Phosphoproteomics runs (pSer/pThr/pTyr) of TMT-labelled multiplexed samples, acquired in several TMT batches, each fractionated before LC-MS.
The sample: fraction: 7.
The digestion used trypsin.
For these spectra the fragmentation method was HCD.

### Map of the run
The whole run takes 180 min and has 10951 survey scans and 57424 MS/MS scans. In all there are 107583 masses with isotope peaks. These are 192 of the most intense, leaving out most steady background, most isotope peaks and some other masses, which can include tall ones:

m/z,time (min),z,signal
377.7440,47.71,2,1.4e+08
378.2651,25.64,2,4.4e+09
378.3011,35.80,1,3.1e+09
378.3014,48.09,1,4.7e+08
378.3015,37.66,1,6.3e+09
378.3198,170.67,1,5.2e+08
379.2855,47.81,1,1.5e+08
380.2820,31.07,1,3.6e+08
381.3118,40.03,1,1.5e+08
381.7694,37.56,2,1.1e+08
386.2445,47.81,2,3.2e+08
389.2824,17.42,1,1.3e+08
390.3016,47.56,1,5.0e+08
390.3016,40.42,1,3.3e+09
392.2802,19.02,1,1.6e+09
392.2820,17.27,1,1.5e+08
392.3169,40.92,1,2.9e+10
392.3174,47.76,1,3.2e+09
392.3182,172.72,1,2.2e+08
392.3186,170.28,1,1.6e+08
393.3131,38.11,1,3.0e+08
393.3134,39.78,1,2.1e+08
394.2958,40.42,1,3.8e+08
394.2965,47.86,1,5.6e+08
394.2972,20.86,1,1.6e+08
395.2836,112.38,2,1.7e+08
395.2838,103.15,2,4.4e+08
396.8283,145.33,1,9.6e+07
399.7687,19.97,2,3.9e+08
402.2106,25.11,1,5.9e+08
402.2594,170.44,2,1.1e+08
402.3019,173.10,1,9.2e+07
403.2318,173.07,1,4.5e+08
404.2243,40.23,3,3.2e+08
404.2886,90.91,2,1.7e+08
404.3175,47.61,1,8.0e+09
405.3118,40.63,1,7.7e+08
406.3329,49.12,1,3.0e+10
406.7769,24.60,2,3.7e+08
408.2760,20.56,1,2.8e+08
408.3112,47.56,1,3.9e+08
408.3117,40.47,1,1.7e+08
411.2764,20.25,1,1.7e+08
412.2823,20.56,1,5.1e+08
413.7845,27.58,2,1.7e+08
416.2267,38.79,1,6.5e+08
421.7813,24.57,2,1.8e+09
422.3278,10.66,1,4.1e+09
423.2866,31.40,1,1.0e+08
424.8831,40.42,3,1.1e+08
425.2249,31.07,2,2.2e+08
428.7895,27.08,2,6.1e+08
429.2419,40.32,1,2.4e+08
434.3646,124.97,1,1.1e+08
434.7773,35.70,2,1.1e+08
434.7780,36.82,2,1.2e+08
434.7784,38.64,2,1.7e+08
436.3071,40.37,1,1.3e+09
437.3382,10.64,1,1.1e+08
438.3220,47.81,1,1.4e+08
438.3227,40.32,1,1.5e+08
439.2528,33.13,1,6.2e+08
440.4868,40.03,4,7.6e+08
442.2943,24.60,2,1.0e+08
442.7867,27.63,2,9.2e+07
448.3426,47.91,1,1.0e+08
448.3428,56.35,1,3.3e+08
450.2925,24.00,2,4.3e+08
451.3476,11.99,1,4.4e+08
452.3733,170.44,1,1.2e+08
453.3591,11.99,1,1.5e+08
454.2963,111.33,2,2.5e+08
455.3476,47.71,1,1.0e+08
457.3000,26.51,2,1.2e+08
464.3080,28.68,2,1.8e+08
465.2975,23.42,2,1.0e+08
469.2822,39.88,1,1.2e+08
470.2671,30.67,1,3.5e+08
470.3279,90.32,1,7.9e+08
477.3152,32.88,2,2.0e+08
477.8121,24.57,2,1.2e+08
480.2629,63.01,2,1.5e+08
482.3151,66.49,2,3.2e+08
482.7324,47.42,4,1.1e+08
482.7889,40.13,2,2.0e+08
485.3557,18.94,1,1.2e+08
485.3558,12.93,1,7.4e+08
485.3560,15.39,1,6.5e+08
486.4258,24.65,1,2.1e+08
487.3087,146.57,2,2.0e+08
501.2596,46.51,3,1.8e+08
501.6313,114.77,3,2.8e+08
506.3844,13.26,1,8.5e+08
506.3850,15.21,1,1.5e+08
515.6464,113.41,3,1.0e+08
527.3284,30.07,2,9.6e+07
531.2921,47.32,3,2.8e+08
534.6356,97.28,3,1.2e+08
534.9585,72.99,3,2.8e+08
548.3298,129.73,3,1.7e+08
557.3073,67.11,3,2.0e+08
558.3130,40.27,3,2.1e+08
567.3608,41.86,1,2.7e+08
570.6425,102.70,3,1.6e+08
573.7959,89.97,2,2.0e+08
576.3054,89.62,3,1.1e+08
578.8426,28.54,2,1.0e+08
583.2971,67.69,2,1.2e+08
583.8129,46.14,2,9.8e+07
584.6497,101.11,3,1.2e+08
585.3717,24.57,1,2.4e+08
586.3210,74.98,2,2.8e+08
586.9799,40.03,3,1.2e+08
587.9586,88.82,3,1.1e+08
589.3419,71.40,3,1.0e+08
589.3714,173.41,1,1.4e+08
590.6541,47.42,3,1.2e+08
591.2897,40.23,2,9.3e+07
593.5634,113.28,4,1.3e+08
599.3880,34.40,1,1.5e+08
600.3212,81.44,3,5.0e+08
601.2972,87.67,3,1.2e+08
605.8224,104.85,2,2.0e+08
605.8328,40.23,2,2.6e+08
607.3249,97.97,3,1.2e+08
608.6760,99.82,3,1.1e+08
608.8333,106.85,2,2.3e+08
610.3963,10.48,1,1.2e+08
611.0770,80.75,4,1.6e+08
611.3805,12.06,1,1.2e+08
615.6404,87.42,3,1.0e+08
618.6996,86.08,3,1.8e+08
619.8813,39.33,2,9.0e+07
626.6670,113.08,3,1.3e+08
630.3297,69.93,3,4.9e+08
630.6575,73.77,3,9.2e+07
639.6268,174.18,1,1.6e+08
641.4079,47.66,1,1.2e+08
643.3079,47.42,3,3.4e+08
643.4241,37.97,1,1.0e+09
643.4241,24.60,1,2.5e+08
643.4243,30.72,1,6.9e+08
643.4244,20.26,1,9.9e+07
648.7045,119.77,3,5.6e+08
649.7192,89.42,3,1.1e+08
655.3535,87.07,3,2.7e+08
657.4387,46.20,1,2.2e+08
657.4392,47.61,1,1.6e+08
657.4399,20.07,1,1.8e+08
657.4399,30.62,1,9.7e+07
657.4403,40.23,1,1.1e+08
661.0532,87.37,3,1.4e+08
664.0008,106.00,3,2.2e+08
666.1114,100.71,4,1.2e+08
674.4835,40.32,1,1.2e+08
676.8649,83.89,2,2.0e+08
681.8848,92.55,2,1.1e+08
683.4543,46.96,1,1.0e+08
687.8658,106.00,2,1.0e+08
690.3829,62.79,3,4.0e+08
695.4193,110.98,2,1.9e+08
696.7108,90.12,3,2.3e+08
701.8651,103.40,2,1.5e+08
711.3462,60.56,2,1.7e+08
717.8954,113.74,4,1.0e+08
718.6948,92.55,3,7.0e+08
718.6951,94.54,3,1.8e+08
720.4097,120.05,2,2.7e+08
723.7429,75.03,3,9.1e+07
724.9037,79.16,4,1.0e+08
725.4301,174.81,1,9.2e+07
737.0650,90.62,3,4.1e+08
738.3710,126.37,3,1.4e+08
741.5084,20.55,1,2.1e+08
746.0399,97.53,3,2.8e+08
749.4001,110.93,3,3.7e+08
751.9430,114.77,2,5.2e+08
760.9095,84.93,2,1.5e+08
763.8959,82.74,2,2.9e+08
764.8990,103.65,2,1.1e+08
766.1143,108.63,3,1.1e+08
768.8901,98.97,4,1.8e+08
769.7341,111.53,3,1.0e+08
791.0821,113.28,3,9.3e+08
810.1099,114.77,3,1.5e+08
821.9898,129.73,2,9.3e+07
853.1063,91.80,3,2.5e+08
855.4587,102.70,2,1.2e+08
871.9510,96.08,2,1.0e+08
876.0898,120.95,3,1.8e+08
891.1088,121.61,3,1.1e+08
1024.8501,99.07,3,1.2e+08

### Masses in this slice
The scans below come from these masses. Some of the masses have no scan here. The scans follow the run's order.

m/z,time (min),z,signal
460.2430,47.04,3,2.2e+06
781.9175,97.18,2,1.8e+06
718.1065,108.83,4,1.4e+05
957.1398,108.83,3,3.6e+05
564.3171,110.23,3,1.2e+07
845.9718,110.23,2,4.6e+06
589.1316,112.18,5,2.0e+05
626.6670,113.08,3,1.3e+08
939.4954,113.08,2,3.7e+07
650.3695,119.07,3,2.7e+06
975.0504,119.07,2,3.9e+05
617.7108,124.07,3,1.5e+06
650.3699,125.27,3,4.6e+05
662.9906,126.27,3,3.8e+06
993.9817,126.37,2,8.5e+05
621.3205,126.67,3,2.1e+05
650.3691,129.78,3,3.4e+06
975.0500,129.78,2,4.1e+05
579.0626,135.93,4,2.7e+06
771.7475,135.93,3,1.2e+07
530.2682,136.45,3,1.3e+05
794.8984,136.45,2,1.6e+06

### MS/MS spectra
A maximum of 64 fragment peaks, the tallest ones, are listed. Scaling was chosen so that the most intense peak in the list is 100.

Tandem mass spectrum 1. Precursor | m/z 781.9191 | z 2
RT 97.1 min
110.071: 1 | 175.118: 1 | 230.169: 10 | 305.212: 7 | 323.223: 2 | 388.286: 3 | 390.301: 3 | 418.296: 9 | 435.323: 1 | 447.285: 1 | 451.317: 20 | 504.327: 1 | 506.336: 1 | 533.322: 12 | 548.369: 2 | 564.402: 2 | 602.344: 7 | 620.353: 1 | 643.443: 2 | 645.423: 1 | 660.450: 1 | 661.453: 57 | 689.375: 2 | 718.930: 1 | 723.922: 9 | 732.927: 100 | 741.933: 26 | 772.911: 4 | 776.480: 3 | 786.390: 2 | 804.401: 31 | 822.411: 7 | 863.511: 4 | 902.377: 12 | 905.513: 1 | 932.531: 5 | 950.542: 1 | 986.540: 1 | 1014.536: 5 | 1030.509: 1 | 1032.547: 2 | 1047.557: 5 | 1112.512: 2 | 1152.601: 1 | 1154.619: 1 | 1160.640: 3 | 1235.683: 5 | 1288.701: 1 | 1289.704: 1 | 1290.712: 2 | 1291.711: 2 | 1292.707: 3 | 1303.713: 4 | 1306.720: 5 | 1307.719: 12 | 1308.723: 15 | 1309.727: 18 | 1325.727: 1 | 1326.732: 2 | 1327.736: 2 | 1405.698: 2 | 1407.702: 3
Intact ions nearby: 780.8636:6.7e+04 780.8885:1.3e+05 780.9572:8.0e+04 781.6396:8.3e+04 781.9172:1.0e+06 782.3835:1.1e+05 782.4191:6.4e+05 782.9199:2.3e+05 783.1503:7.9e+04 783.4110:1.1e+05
Sequence: [TMTpro]-LDS[Phospho]SDPLK[TMTpro] [80%] or [TMTpro]-LDSS[Phospho]DPLK[TMTpro] [20%]
The doubt is over which residue is modified.
Assignments (first sequence): 451.317 -> y1 | 564.402 -> y2 | 661.453 -> y3 | 776.480 -> y4 | 863.511 -> y5 | 1030.509 -> y6 | 418.296 -> b1 | 533.322 -> b2 | 902.377 -> b5 | 1112.512 -> b7 | 643.443 -> y3-18 | 932.531 -> y6-98 | 1047.557 -> y7-98 | 602.344 -> b3-98 | 689.375 -> b4-98 | 804.401 -> b5-98 | 1014.536 -> b7-98 | 390.301 -> a1 | 732.927 -> prec-98(2+) | 772.911 -> prec-18(2+) | 305.212 -> cleaved tag

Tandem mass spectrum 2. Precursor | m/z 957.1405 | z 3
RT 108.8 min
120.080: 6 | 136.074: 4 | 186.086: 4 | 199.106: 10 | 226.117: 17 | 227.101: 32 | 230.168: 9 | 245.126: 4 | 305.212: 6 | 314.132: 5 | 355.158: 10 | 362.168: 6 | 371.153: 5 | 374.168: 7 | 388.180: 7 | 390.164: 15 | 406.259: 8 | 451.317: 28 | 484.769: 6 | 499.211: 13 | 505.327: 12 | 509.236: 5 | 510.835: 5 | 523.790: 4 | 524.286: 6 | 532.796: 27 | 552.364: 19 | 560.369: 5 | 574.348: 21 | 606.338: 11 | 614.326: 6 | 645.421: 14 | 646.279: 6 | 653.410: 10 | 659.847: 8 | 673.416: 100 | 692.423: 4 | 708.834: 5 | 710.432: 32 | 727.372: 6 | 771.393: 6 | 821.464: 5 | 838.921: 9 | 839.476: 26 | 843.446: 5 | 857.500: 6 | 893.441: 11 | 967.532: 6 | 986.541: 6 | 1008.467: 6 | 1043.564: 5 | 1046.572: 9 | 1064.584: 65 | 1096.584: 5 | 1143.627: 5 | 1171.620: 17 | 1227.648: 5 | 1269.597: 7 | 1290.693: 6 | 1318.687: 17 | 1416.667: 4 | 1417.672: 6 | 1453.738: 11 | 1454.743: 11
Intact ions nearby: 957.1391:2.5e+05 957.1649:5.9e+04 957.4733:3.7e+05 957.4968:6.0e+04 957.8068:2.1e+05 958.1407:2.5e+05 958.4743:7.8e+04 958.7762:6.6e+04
Sequence: [TMTpro]-TVS[Phospho]VPSEGQFPEYPQEGTTK[TMTpro] [98%]
Assignments: 451.317 -> y1 | 552.364 -> y2 | 653.410 -> y3 | 710.432 -> y4 | 839.476 -> y5 | 967.532 -> y6 | 1064.584 -> y7 | 532.796 -> y7(2+) | 1227.648 -> y8 | 614.326 -> y8(2+) | 1453.738 -> y10 | 727.372 -> y10(2+) | 893.441 -> y13(2+) | 406.259 -> b1 | 505.327 -> b2 | 771.393 -> b4 | 1269.597 -> b9 | 1416.667 -> b10 | 692.423 -> y4-18 | 821.464 -> y5-18 | 1046.572 -> y7-18 | 523.790 -> y7-18(2+) | 524.286 -> y7-17(2+) | 574.348 -> b3-98 | 673.416 -> b4-98 | 857.500 -> b6-98 | 986.541 -> b7-98 | 1043.564 -> b8-98 | 1171.620 -> b9-98 | 1318.687 -> b10-98 | 186.086 -> internal GQ | 199.106 -> internal PE-28 | 226.117 -> internal PQ | 227.101 -> internal PE | 245.126 -> internal FP | 314.132 -> internal PSE | 355.158 -> internal PQE | 371.153 -> internal PSEG | 374.168 -> internal FPE | 390.164 -> internal PEY | 499.211 -> internal PSEGQ | 646.279 -> internal PSEGQF | 120.080 -> imm F | 136.074 -> imm Y | 305.212 -> cleaved tag | 1417.672 -> b10 M+1 | 1454.743 -> y10 M+1

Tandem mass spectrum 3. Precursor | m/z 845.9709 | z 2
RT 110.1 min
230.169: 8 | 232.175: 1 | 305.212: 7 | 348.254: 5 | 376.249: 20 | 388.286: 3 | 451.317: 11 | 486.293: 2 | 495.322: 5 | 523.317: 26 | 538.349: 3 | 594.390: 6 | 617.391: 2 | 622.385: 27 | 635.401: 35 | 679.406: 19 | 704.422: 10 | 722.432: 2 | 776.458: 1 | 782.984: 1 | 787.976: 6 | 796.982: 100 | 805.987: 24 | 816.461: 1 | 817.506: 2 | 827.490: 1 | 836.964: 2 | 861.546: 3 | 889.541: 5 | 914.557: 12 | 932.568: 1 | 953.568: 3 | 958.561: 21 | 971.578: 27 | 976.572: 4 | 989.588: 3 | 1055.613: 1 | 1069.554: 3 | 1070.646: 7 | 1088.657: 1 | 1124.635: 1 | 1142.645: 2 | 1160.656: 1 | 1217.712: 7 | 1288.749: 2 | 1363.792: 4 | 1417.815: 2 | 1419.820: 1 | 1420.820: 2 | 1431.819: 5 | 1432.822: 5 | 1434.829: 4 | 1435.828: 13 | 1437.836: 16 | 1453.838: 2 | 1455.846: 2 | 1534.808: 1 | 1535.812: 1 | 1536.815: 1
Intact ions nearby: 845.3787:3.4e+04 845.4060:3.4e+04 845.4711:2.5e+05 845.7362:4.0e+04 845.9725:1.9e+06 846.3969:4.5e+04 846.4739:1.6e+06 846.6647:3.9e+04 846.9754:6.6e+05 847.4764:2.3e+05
Sequence: [TMTpro]-AFVGPLS[Phospho]PSK[TMTpro] [98%]
Assignments: 451.317 -> y1 | 538.349 -> y2 | 635.401 -> y3 | 1069.554 -> y7 | 376.249 -> b1 | 523.317 -> b2 | 622.385 -> b3 | 679.406 -> b4 | 776.458 -> b5 | 889.541 -> b6 | 617.391 -> y3-18 | 704.422 -> y4-98 | 817.506 -> y5-98 | 914.557 -> y6-98 | 971.578 -> y7-98 | 486.293 -> y7-98(2+) | 1070.646 -> y8-98 | 1217.712 -> y9-98 | 958.561 -> b7-98 | 1055.613 -> b8-98 | 1142.645 -> b9-98 | 348.254 -> a1 | 495.322 -> a2 | 594.390 -> a3 | 861.546 -> a6 | 796.982 -> prec-98(2+) | 836.964 -> prec-18(2+) | 305.212 -> cleaved tag

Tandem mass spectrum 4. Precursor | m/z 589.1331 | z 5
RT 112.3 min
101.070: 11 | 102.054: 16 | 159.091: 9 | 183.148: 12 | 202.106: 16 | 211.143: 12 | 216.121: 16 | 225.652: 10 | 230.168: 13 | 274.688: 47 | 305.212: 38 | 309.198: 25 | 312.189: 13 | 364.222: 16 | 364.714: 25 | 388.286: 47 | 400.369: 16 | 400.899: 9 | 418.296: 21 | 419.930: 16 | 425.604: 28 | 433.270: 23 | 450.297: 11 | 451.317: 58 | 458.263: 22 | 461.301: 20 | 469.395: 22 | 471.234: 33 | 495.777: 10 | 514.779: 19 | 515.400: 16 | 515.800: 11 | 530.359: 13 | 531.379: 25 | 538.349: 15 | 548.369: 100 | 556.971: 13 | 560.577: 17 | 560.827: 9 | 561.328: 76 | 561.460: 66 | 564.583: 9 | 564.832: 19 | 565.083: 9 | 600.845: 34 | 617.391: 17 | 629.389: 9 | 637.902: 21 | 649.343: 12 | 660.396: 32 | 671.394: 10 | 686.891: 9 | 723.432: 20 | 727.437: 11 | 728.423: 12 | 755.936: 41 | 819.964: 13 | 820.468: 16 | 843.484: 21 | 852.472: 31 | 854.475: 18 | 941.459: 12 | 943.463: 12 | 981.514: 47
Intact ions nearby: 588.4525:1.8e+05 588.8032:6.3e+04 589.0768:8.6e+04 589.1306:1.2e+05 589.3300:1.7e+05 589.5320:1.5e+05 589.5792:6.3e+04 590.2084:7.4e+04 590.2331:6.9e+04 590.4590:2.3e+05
Sequence: [TMTpro]-QQVPITPVSQWK[TMTpro]PES[Phospho]PK[TMTpro] [80%]
Assignments: 451.317 -> y1 | 548.369 -> y2 | 274.688 -> y2(2+) | 941.459 -> y5 | 471.234 -> y5(2+) | 433.270 -> b1 | 561.328 -> b2 | 660.396 -> b3 | 530.359 -> y2-18 | 617.391 -> y3-98 | 309.198 -> y3-98(2+) | 843.484 -> y5-98 | 312.189 -> internal PIT | 101.070 -> imm Q | 102.054 -> imm E | 159.091 -> imm W | 305.212 -> cleaved tag

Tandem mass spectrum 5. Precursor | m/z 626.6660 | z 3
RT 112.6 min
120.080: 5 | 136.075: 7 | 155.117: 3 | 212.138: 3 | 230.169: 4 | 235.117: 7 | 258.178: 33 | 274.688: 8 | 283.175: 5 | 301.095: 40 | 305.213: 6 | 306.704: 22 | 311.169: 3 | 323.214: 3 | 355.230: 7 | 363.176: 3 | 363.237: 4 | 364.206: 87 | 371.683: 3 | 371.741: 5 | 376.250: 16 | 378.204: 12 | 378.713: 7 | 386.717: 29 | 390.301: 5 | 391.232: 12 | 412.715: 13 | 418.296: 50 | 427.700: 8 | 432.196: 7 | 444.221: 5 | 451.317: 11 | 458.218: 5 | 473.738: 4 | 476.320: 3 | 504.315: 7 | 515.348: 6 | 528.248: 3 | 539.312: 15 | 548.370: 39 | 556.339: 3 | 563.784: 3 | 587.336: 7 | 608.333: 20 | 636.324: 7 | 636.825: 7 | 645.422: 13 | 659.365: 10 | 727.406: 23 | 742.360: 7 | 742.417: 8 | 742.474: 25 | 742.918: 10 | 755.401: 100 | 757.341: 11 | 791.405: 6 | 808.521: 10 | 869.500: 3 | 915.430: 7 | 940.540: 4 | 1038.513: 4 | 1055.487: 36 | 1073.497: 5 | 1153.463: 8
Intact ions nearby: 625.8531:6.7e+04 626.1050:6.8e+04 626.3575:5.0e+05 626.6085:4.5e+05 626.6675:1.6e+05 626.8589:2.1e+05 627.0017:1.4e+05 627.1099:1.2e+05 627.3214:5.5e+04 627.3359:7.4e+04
Sequence: [TMTpro]-IGS[Phospho]DPLAYEPK[TMTpro] [95%]
Assignments: 451.317 -> y1 | 548.370 -> y2 | 274.688 -> y2(2+) | 418.296 -> b1 | 757.341 -> b4 | 1038.513 -> b7 | 659.365 -> b4-98 | 869.500 -> b6-98 | 940.540 -> b7-98 | 390.301 -> a1 | 136.075 -> imm Y | 305.213 -> cleaved tag

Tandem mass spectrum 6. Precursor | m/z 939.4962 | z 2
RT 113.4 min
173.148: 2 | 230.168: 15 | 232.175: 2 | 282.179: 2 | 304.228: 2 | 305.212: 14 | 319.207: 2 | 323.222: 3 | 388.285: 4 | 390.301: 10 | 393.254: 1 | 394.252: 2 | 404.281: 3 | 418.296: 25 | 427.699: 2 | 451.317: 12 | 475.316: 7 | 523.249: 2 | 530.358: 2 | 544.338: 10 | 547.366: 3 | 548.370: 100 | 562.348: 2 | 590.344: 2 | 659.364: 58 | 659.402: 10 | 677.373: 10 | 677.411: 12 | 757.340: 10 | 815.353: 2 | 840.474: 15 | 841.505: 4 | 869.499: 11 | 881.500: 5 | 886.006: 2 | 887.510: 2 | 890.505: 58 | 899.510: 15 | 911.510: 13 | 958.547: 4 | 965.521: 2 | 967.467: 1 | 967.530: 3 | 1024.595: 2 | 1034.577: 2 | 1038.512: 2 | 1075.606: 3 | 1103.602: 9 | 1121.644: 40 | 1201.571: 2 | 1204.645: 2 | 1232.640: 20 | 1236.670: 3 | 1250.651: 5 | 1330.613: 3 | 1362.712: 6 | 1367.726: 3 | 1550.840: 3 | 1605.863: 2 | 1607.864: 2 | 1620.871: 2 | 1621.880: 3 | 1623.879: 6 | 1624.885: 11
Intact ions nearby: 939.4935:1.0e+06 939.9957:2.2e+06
Same neutral mass as scan 5, at another charge. Shared peaks include that scan's b1, b4, b7, y1 and y2.
Sequence: [TMTpro]-IGS[Phospho]DPLAYEPK[TMTpro] [99%]
Assignments: 451.317 -> y1 | 548.370 -> y2 | 677.411 -> y3 | 840.474 -> y4 | 911.510 -> y5 | 1024.595 -> y6 | 1121.644 -> y7 | 1236.670 -> y8 | 418.296 -> b1 | 475.316 -> b2 | 757.340 -> b4 | 967.467 -> b6 | 1038.512 -> b7 | 1201.571 -> b8 | 1330.613 -> b9 | 530.358 -> y2-18 | 659.402 -> y3-18 | 1362.712 -> y10-98 | 544.338 -> b3-98 | 659.364 -> b4-98 | 869.499 -> b6-98 | 1103.602 -> b8-98 | 1232.640 -> b9-98 | 390.301 -> a1 | 890.505 -> prec-98(2+) | 282.179 -> internal PLA | 305.212 -> cleaved tag

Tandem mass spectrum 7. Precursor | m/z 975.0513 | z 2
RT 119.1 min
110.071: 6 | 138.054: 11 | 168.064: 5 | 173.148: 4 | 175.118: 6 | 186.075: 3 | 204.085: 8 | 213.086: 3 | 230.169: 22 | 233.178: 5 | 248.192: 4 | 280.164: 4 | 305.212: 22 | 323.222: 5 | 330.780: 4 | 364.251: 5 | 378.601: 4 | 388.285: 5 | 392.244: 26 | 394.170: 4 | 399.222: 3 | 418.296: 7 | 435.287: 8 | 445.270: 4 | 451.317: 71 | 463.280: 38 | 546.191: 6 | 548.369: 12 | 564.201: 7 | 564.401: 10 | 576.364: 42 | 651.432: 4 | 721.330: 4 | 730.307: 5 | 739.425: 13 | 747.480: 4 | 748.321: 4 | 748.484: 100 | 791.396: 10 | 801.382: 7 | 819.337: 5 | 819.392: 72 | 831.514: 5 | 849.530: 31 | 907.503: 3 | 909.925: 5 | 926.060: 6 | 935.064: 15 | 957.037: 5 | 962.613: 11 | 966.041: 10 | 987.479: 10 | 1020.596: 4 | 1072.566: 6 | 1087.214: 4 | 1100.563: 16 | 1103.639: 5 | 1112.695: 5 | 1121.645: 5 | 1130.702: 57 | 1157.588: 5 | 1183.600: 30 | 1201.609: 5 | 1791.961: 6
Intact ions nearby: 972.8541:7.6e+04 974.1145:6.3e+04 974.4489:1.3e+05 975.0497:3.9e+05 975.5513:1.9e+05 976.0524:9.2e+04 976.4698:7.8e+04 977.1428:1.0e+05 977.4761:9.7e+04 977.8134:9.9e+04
Sequence: [TMTpro]-SALY[Phospho]PALTPSIK[TMTpro] [99%]
Assignments: 451.317 -> y1 | 564.401 -> y2 | 651.432 -> y3 | 748.484 -> y4 | 849.530 -> y5 | 962.613 -> y6 | 1130.702 -> y8 | 392.244 -> b1 | 463.280 -> b2 | 576.364 -> b3 | 819.392 -> b4 | 987.479 -> b6 | 1100.563 -> b7 | 1201.609 -> b8 | 831.514 -> y5-18 | 1112.695 -> y8-18 | 445.270 -> b2-18 | 801.382 -> b4-18 | 1183.600 -> b8-18 | 364.251 -> a1 | 435.287 -> a2 | 548.369 -> a3 | 791.396 -> a4 | 1072.566 -> a7 | 926.060 -> prec-98(2+) | 966.041 -> prec-18(2+) | 399.222 -> internal LTPS | 305.212 -> cleaved tag

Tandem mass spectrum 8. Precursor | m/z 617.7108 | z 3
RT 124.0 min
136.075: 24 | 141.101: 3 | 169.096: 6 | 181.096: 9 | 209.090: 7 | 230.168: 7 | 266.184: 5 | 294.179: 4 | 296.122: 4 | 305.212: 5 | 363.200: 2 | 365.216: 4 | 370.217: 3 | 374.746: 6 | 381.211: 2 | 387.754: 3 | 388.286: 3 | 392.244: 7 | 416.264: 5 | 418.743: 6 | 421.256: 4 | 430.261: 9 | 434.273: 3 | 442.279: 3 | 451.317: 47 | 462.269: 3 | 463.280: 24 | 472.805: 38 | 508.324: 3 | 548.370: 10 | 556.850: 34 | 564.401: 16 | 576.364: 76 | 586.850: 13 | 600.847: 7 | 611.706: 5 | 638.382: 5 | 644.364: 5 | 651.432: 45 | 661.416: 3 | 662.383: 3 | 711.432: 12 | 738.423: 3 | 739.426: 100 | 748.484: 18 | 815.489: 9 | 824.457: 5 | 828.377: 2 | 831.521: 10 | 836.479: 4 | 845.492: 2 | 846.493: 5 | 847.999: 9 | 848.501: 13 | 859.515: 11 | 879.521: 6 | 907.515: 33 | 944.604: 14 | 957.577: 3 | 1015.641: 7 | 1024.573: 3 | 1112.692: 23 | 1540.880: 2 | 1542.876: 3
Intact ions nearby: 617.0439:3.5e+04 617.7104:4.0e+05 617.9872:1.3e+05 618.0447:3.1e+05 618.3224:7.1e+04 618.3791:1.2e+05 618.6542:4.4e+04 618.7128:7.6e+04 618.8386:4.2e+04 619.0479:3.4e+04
Compared with scan 7, the neutral mass is about 97.98 Da lighter. Recurring here: scan 7's b1, b2, b3, y1, y2, y3 and y4.
Sequence: [TMTpro]-SALYPALT[Dehydrated]PSIK[TMTpro] [90%]
Assignments: 451.317 -> y1 | 564.401 -> y2 | 651.432 -> y3 | 748.484 -> y4 | 374.746 -> y4(2+) | 831.521 -> y5 | 416.264 -> y5(2+) | 944.604 -> y6 | 472.805 -> y6(2+) | 1015.641 -> y7 | 508.324 -> y7(2+) | 1112.692 -> y8 | 556.850 -> y8(2+) | 638.382 -> y9(2+) | 392.244 -> b1 | 463.280 -> b2 | 576.364 -> b3 | 739.426 -> b4 | 836.479 -> b5 | 907.515 -> b6 | 548.370 -> a3 | 711.432 -> a4 | 879.521 -> a6 | 611.706 -> prec-18(3+) | 141.101 -> internal PA-28 | 169.096 -> internal PA | 181.096 -> internal T[Dehydrated]P | 294.179 -> internal LT[Dehydrated]P | 365.216 -> internal PALT[Dehydrated] | 381.211 -> internal LT[Dehydrated]PS | 462.269 -> internal PALT[Dehydrated]P | 136.075 -> imm Y | 305.212 -> cleaved tag

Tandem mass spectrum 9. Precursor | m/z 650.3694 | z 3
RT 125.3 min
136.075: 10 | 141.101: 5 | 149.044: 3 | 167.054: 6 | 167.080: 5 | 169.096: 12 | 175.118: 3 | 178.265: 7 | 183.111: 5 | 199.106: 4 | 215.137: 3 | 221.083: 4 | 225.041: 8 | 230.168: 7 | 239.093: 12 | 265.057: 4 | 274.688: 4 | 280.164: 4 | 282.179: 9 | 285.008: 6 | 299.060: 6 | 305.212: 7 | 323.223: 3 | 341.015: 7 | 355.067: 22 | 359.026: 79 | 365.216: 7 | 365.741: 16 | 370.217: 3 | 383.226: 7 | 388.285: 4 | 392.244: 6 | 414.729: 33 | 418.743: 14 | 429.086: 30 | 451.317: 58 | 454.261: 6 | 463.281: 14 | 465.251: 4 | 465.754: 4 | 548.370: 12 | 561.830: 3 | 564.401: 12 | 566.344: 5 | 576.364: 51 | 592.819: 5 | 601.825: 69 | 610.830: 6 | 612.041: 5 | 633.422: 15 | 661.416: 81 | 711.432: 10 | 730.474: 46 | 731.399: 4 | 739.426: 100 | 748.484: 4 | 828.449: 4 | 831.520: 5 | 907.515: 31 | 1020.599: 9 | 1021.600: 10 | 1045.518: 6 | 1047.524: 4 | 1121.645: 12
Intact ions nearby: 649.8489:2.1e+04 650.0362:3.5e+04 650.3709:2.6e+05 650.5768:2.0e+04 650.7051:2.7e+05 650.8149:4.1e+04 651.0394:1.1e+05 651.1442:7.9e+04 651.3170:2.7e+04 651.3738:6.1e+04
Same neutral mass as scan 7, at another charge, but 6 min later. A modification may sit on another residue here, which would move the fragments between the two sites. Recurring here: that scan's b1, b2, b3, y1 and y2.
Sequence: [TMTpro]-SALYPALTPS[Phospho]IK[TMTpro] [99%]
Assignments: 451.317 -> y1 | 564.401 -> y2 | 731.399 -> y3 | 828.449 -> y4 | 414.729 -> y4(2+) | 465.251 -> y5(2+) | 392.244 -> b1 | 463.281 -> b2 | 576.364 -> b3 | 739.426 -> b4 | 907.515 -> b6 | 1020.599 -> b7 | 1121.645 -> b8 | 633.422 -> y3-98 | 730.474 -> y4-98 | 365.741 -> y4-98(2+) | 831.520 -> y5-98 | 548.370 -> a3 | 711.432 -> a4 | 141.101 -> internal PA-28 | 169.096 -> internal PA | 199.106 -> internal TP | 215.137 -> internal LT | 265.057 -> internal PS[Phospho] | 282.179 -> internal PAL | 383.226 -> internal PALT | 136.075 -> imm Y | 305.212 -> cleaved tag | 465.754 -> y5(2+) M+1 | 1021.600 -> b7 M+1

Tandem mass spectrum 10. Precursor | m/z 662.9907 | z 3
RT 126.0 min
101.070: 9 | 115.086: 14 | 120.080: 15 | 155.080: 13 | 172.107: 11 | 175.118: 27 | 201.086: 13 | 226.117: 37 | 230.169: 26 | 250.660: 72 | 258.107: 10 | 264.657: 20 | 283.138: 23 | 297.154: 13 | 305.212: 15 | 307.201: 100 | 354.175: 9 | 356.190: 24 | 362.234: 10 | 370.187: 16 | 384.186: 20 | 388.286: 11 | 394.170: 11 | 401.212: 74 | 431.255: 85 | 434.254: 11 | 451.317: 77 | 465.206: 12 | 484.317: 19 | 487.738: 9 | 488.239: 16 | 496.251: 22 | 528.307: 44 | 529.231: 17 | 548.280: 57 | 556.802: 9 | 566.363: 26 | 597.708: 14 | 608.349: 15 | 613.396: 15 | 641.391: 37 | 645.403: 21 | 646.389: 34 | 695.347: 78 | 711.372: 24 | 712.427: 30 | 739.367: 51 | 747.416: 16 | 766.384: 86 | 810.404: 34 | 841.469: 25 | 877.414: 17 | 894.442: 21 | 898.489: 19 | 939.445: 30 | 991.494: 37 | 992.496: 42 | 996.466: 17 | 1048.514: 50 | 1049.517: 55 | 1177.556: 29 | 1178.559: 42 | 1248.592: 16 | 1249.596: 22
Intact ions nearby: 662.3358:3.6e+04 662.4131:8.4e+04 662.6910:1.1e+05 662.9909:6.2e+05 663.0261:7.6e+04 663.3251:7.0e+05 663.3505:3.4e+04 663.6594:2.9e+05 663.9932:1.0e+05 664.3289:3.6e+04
Sequence: [TMTpro]-GS[Phospho]PLAEGPQAFFPER [99%]
Assignments: 175.118 -> y1 | 401.212 -> y3 | 548.280 -> y4 | 695.347 -> y5 | 766.384 -> y6 | 894.442 -> y7 | 991.494 -> y8 | 496.251 -> y8(2+) | 1048.514 -> y9 | 1177.556 -> y10 | 1248.592 -> y11 | 362.234 -> b1 | 529.231 -> b2 | 739.367 -> b4 | 810.404 -> b5 | 939.445 -> b6 | 996.466 -> b7 | 384.186 -> y3-17 | 877.414 -> y7-17 | 487.738 -> y8-17(2+) | 431.255 -> b2-98 | 528.307 -> b3-98 | 641.391 -> b4-98 | 712.427 -> b5-98 | 841.469 -> b6-98 | 898.489 -> b7-98 | 711.372 -> a4 | 155.080 -> internal GP | 201.086 -> internal AE | 226.117 -> internal PQ | 258.107 -> internal AEG | 283.138 -> internal GPQ | 297.154 -> internal PQA | 354.175 -> internal GPQA | 101.070 -> imm Q | 120.080 -> imm F | 305.212 -> cleaved tag | 992.496 -> y8 M+1 | 1049.517 -> y9 M+1 | 1249.596 -> y11 M+1

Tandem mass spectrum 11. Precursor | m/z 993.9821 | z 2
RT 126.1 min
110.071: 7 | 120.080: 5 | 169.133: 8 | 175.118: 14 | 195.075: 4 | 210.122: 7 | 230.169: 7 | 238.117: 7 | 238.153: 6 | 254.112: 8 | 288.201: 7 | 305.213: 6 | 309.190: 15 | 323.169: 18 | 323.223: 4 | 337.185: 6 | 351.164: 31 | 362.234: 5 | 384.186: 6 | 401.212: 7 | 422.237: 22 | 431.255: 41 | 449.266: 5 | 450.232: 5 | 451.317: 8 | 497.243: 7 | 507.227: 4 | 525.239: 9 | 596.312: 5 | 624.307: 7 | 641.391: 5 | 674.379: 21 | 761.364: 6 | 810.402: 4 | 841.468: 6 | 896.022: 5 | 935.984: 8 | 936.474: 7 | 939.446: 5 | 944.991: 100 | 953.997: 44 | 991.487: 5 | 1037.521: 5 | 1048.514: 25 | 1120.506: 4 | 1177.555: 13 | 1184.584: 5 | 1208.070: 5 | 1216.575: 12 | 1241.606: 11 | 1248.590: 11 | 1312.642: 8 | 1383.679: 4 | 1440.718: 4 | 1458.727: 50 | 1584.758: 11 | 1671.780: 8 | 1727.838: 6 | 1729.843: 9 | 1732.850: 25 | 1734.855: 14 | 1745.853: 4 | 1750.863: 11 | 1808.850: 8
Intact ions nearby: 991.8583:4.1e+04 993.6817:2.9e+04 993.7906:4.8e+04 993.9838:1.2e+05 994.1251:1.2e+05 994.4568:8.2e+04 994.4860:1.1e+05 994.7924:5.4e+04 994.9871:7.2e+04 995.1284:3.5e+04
The same neutral mass as scan 10, in a different charge state and at about the same time. The peaks in common include that scan's b5, b6, y1, y3, y8, y9, y10 and y11.
Sequence: [TMTpro]-GS[Phospho]PLAEGPQAFFPER [98%]
Assignments: 175.118 -> y1 | 401.212 -> y3 | 991.487 -> y8 | 1048.514 -> y9 | 1177.555 -> y10 | 1248.590 -> y11 | 1458.727 -> y13 | 362.234 -> b1 | 810.402 -> b5 | 939.446 -> b6 | 384.186 -> y3-17 | 1440.718 -> y13-18 | 431.255 -> b2-98 | 641.391 -> b4-98 | 841.468 -> b6-98 | 944.991 -> prec-98(2+) | 120.080 -> imm F | 305.213 -> cleaved tag

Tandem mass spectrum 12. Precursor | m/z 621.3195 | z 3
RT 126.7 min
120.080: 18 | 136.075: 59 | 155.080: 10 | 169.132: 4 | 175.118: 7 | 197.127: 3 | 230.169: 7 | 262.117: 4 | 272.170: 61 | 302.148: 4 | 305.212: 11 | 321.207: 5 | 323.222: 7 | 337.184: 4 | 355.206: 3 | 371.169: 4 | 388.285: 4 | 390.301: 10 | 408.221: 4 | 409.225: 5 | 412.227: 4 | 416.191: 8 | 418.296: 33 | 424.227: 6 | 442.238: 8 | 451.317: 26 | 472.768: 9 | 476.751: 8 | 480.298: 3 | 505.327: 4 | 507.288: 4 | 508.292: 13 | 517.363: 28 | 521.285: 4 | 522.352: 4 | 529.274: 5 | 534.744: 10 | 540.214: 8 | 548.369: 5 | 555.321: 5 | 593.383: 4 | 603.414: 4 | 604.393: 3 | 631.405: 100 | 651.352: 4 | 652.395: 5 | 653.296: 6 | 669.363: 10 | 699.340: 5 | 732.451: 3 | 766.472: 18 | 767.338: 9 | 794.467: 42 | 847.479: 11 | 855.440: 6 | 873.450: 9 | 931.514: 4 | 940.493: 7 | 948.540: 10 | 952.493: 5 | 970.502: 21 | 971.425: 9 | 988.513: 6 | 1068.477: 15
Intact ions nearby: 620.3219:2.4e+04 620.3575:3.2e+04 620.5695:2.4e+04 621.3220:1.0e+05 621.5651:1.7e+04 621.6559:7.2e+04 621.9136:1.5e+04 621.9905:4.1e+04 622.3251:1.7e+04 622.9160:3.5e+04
Sequence: [TMTpro]-LVNYPGFNIST[Phospho]PR [95%] or [TMTpro]-LVNYPGFNIS[Phospho]TPR [5%]
The doubt is over which residue is modified.
Assignments (first sequence): 175.118 -> y1 | 272.170 -> y2 | 540.214 -> y4 | 653.296 -> y5 | 767.338 -> y6 | 971.425 -> y8 | 1068.477 -> y9 | 534.744 -> y9(2+) | 418.296 -> b1 | 517.363 -> b2 | 631.405 -> b3 | 794.467 -> b4 | 948.540 -> b6 | 355.206 -> y3-98 | 442.238 -> y4-98 | 555.321 -> y5-98 | 669.363 -> y6-98 | 873.450 -> y8-98 | 970.502 -> y9-98 | 931.514 -> b6-17 | 390.301 -> a1 | 603.414 -> a3 | 766.472 -> a4 | 155.080 -> internal PG | 262.117 -> internal FN | 302.148 -> internal PGF | 416.191 -> internal PGFN | 529.274 -> internal PGFNI | 120.080 -> imm F | 136.075 -> imm Y | 305.212 -> cleaved tag

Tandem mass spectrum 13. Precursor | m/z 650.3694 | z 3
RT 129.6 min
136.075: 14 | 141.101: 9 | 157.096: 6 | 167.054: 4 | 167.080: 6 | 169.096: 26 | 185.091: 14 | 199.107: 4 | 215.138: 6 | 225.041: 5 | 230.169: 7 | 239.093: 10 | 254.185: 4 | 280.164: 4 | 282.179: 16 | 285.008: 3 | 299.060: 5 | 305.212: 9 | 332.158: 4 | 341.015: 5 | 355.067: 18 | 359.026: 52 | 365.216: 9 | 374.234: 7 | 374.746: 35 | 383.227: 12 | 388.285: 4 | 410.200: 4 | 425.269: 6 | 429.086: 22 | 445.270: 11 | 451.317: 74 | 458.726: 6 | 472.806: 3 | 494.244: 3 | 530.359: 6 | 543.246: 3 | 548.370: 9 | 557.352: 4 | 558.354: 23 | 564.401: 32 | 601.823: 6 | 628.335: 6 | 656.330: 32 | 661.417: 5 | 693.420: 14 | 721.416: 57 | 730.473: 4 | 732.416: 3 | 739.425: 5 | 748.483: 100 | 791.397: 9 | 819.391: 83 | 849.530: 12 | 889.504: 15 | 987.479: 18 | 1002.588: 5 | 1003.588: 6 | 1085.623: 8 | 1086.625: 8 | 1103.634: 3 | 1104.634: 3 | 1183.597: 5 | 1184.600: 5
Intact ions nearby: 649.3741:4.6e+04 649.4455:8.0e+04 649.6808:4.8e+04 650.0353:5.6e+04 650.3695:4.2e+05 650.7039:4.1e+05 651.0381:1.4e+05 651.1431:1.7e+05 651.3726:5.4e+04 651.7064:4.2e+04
The same neutral mass as scan 7, at another charge, but 11 min later. A modification may sit on another residue here, which would move the fragments between the two sites. The peaks in common include scan 7's b4, b6, y1, y2, y4 and y5.
Sequence: [TMTpro]-S[Phospho]ALYPALTPSIK[TMTpro] [98%]
Assignments: 451.317 -> y1 | 564.401 -> y2 | 748.483 -> y4 | 374.746 -> y4(2+) | 849.530 -> y5 | 425.269 -> y5(2+) | 543.246 -> b2 | 656.330 -> b3 | 819.391 -> b4 | 987.479 -> b6 | 730.473 -> y4-18 | 472.806 -> y6-18(2+) | 445.270 -> b2-98 | 558.354 -> b3-98 | 721.416 -> b4-98 | 889.504 -> b6-98 | 1002.588 -> b7-98 | 1103.634 -> b8-98 | 1183.597 -> b8-18 | 628.335 -> a3 | 791.397 -> a4 | 141.101 -> internal PA-28 | 157.096 -> internal PS-28 | 167.080 -> internal PS-18 | 169.096 -> internal PA | 185.091 -> internal PS | 199.107 -> internal TP | 215.138 -> internal LT | 282.179 -> internal PAL | 332.158 -> internal YPA | 383.227 -> internal PALT | 136.075 -> imm Y | 305.212 -> cleaved tag | 1003.588 -> b7-98 M+1 | 1104.634 -> b8-98 M+1 | 1184.600 -> b8-18 M+1

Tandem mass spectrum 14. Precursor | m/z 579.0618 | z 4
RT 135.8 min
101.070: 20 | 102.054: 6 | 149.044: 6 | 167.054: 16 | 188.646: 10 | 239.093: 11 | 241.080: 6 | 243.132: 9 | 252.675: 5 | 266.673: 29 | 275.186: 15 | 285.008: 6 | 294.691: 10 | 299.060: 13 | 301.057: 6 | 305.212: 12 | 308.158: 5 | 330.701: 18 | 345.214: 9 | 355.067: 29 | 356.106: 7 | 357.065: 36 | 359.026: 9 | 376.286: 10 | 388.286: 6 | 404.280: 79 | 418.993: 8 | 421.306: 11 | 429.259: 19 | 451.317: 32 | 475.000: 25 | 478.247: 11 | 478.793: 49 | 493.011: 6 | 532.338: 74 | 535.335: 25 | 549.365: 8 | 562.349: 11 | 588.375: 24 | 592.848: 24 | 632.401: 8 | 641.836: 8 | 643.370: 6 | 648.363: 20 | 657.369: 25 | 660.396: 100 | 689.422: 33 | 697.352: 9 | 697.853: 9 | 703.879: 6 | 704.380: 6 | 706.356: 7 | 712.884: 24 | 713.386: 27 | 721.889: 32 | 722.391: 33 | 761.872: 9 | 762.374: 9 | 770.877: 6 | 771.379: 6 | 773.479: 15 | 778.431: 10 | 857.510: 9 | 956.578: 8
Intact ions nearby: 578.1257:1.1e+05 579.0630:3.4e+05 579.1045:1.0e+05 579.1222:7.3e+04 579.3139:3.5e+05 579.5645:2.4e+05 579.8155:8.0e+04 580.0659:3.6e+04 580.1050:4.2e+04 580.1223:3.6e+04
Sequence: [TMTpro]-VQQLEEDIVS[Phospho]VTHK[TMTpro] [98%]
Assignments: 451.317 -> y1 | 588.375 -> y2 | 294.691 -> y2(2+) | 689.422 -> y3 | 345.214 -> y3(2+) | 478.247 -> y5(2+) | 641.836 -> y8(2+) | 706.356 -> y9(2+) | 770.877 -> y10(2+) | 404.280 -> b1 | 532.338 -> b2 | 660.396 -> b3 | 773.479 -> b4 | 857.510 -> y5-98 | 429.259 -> y5-98(2+) | 956.578 -> y6-98 | 478.793 -> y6-98(2+) | 535.335 -> y7-98(2+) | 592.848 -> y8-98(2+) | 657.369 -> y9-98(2+) | 697.352 -> y9-18(2+) | 721.889 -> y10-98(2+) | 761.872 -> y10-18(2+) | 778.431 -> y11-98(2+) | 643.370 -> b3-17 | 376.286 -> a1 | 632.401 -> a3 | 243.132 -> internal LE | 101.070 -> imm Q | 102.054 -> imm E | 305.212 -> cleaved tag | 697.853 -> y9-18(2+) M+1 | 722.391 -> y10-98(2+) M+1 | 762.374 -> y10-18(2+) M+1 | 771.379 -> y10(2+) M+1

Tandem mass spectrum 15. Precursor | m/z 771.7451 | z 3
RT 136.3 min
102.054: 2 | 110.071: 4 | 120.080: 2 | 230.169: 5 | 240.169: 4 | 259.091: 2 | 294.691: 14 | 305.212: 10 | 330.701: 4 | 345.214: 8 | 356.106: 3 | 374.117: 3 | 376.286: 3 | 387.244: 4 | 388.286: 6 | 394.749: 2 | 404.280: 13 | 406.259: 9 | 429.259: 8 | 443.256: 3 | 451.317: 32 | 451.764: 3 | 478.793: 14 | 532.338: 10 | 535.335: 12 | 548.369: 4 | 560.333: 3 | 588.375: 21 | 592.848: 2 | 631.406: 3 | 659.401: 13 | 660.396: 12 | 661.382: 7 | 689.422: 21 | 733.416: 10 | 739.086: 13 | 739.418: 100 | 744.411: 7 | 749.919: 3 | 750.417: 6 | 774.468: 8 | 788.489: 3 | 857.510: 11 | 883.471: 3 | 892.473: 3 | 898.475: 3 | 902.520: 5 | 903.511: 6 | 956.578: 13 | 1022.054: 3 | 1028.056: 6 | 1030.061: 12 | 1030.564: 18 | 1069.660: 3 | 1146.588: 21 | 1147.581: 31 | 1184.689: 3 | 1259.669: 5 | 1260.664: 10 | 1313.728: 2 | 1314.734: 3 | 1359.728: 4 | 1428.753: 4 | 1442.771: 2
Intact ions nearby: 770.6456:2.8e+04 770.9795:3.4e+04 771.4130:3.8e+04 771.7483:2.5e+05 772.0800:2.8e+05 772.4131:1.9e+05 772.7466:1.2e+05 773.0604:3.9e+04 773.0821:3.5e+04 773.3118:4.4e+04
Same neutral mass as scan 14, in a different charge state and at about the same time. Shared peaks include scan 14's b1, b2, b3, y1, y2, y2(2+), y3 and y3(2+).
Sequence: [TMTpro]-VQQLEEDIVS[Phospho]VTHK[TMTpro] [99%]
Assignments: 451.317 -> y1 | 588.375 -> y2 | 294.691 -> y2(2+) | 689.422 -> y3 | 345.214 -> y3(2+) | 788.489 -> y4 | 394.749 -> y4(2+) | 404.280 -> b1 | 532.338 -> b2 | 660.396 -> b3 | 902.520 -> b5 | 1146.588 -> b7 | 1259.669 -> b8 | 857.510 -> y5-98 | 429.259 -> y5-98(2+) | 956.578 -> y6-98 | 478.793 -> y6-98(2+) | 1069.660 -> y7-98 | 535.335 -> y7-98(2+) | 1184.689 -> y8-98 | 592.848 -> y8-98(2+) | 1313.728 -> y9-98 | 1442.771 -> y10-98 | 376.286 -> a1 | 739.086 -> prec-98(3+) | 259.091 -> internal EE | 356.106 -> internal EED-18 | 374.117 -> internal EED | 102.054 -> imm E | 110.071 -> imm H | 305.212 -> cleaved tag | 1314.734 -> y9-98 M+1

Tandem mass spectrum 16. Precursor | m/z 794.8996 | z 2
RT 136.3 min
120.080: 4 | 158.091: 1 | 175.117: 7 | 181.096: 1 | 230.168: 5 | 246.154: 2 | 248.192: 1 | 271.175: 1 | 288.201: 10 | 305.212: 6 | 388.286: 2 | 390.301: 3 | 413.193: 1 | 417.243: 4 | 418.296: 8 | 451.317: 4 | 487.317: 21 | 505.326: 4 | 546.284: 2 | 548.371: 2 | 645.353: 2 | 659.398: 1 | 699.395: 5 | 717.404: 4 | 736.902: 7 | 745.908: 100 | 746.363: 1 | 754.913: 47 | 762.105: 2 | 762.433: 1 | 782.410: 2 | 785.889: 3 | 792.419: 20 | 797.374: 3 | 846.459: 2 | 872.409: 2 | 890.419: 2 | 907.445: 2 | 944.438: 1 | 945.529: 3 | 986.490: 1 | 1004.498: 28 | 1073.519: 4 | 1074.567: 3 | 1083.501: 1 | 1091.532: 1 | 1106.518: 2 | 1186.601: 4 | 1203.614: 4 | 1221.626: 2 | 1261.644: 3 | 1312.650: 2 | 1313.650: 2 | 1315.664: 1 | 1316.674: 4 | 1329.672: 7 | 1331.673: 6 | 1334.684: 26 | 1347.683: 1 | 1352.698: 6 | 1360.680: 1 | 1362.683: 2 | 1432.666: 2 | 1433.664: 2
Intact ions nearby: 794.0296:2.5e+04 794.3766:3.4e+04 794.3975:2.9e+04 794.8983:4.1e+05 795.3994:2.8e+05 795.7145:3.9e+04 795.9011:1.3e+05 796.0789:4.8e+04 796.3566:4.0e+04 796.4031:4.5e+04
Sequence: [TMTpro]-LS[Phospho]PDFVEELR [99%]
Assignments: 175.117 -> y1 | 288.201 -> y2 | 417.243 -> y3 | 546.284 -> y4 | 645.353 -> y5 | 792.419 -> y6 | 907.445 -> y7 | 1004.498 -> y8 | 418.296 -> b1 | 797.374 -> b4 | 944.438 -> b5 | 158.091 -> y1-17 | 271.175 -> y2-17 | 890.419 -> y7-17 | 986.490 -> y8-18 | 1073.519 -> y9-98 | 487.317 -> b2-98 | 699.395 -> b4-98 | 846.459 -> b5-98 | 945.529 -> b6-98 | 1074.567 -> b7-98 | 1203.614 -> b8-98 | 390.301 -> a1 | 745.908 -> prec-98(2+) | 785.889 -> prec-18(2+) | 120.080 -> imm F | 305.212 -> cleaved tag

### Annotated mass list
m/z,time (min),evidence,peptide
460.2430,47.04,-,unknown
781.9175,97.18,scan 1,[TMTpro]-LDS[Phospho]SDPLK[TMTpro] (site uncertain)
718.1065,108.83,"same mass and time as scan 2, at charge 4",[TMTpro]-TVS[Phospho]VPSEGQFPEYPQEGTTK[TMTpro]
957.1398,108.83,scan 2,[TMTpro]-TVS[Phospho]VPSEGQFPEYPQEGTTK[TMTpro]
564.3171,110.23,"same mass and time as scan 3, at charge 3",[TMTpro]-AFVGPLS[Phospho]PSK[TMTpro]
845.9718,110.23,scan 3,[TMTpro]-AFVGPLS[Phospho]PSK[TMTpro]
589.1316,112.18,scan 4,[TMTpro]-QQVPITPVSQWK[TMTpro]PES[Phospho]PK[TMTpro] (uncertain)
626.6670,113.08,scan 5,[TMTpro]-IGS[Phospho]DPLAYEPK[TMTpro]
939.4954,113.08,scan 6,[TMTpro]-IGS[Phospho]DPLAYEPK[TMTpro]
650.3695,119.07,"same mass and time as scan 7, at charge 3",[TMTpro]-SALY[Phospho]PALTPSIK[TMTpro]
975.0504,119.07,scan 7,[TMTpro]-SALY[Phospho]PALTPSIK[TMTpro]
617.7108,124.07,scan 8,[TMTpro]-SALYPALT[Dehydrated]PSIK[TMTpro]
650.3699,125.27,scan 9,[TMTpro]-SALYPALTPS[Phospho]IK[TMTpro]
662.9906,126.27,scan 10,[TMTpro]-GS[Phospho]PLAEGPQAFFPER
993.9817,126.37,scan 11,[TMTpro]-GS[Phospho]PLAEGPQAFFPER
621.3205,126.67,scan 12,[TMTpro]-LVNYPGFNIST[Phospho]PR (site uncertain)
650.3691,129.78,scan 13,[TMTpro]-S[Phospho]ALYPALTPSIK[TMTpro]
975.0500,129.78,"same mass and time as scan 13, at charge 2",[TMTpro]-S[Phospho]ALYPALTPSIK[TMTpro]
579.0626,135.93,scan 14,[TMTpro]-VQQLEEDIVS[Phospho]VTHK[TMTpro]
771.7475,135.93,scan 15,[TMTpro]-VQQLEEDIVS[Phospho]VTHK[TMTpro]
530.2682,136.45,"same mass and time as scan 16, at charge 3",[TMTpro]-LS[Phospho]PDFVEELR
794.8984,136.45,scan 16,[TMTpro]-LS[Phospho]PDFVEELR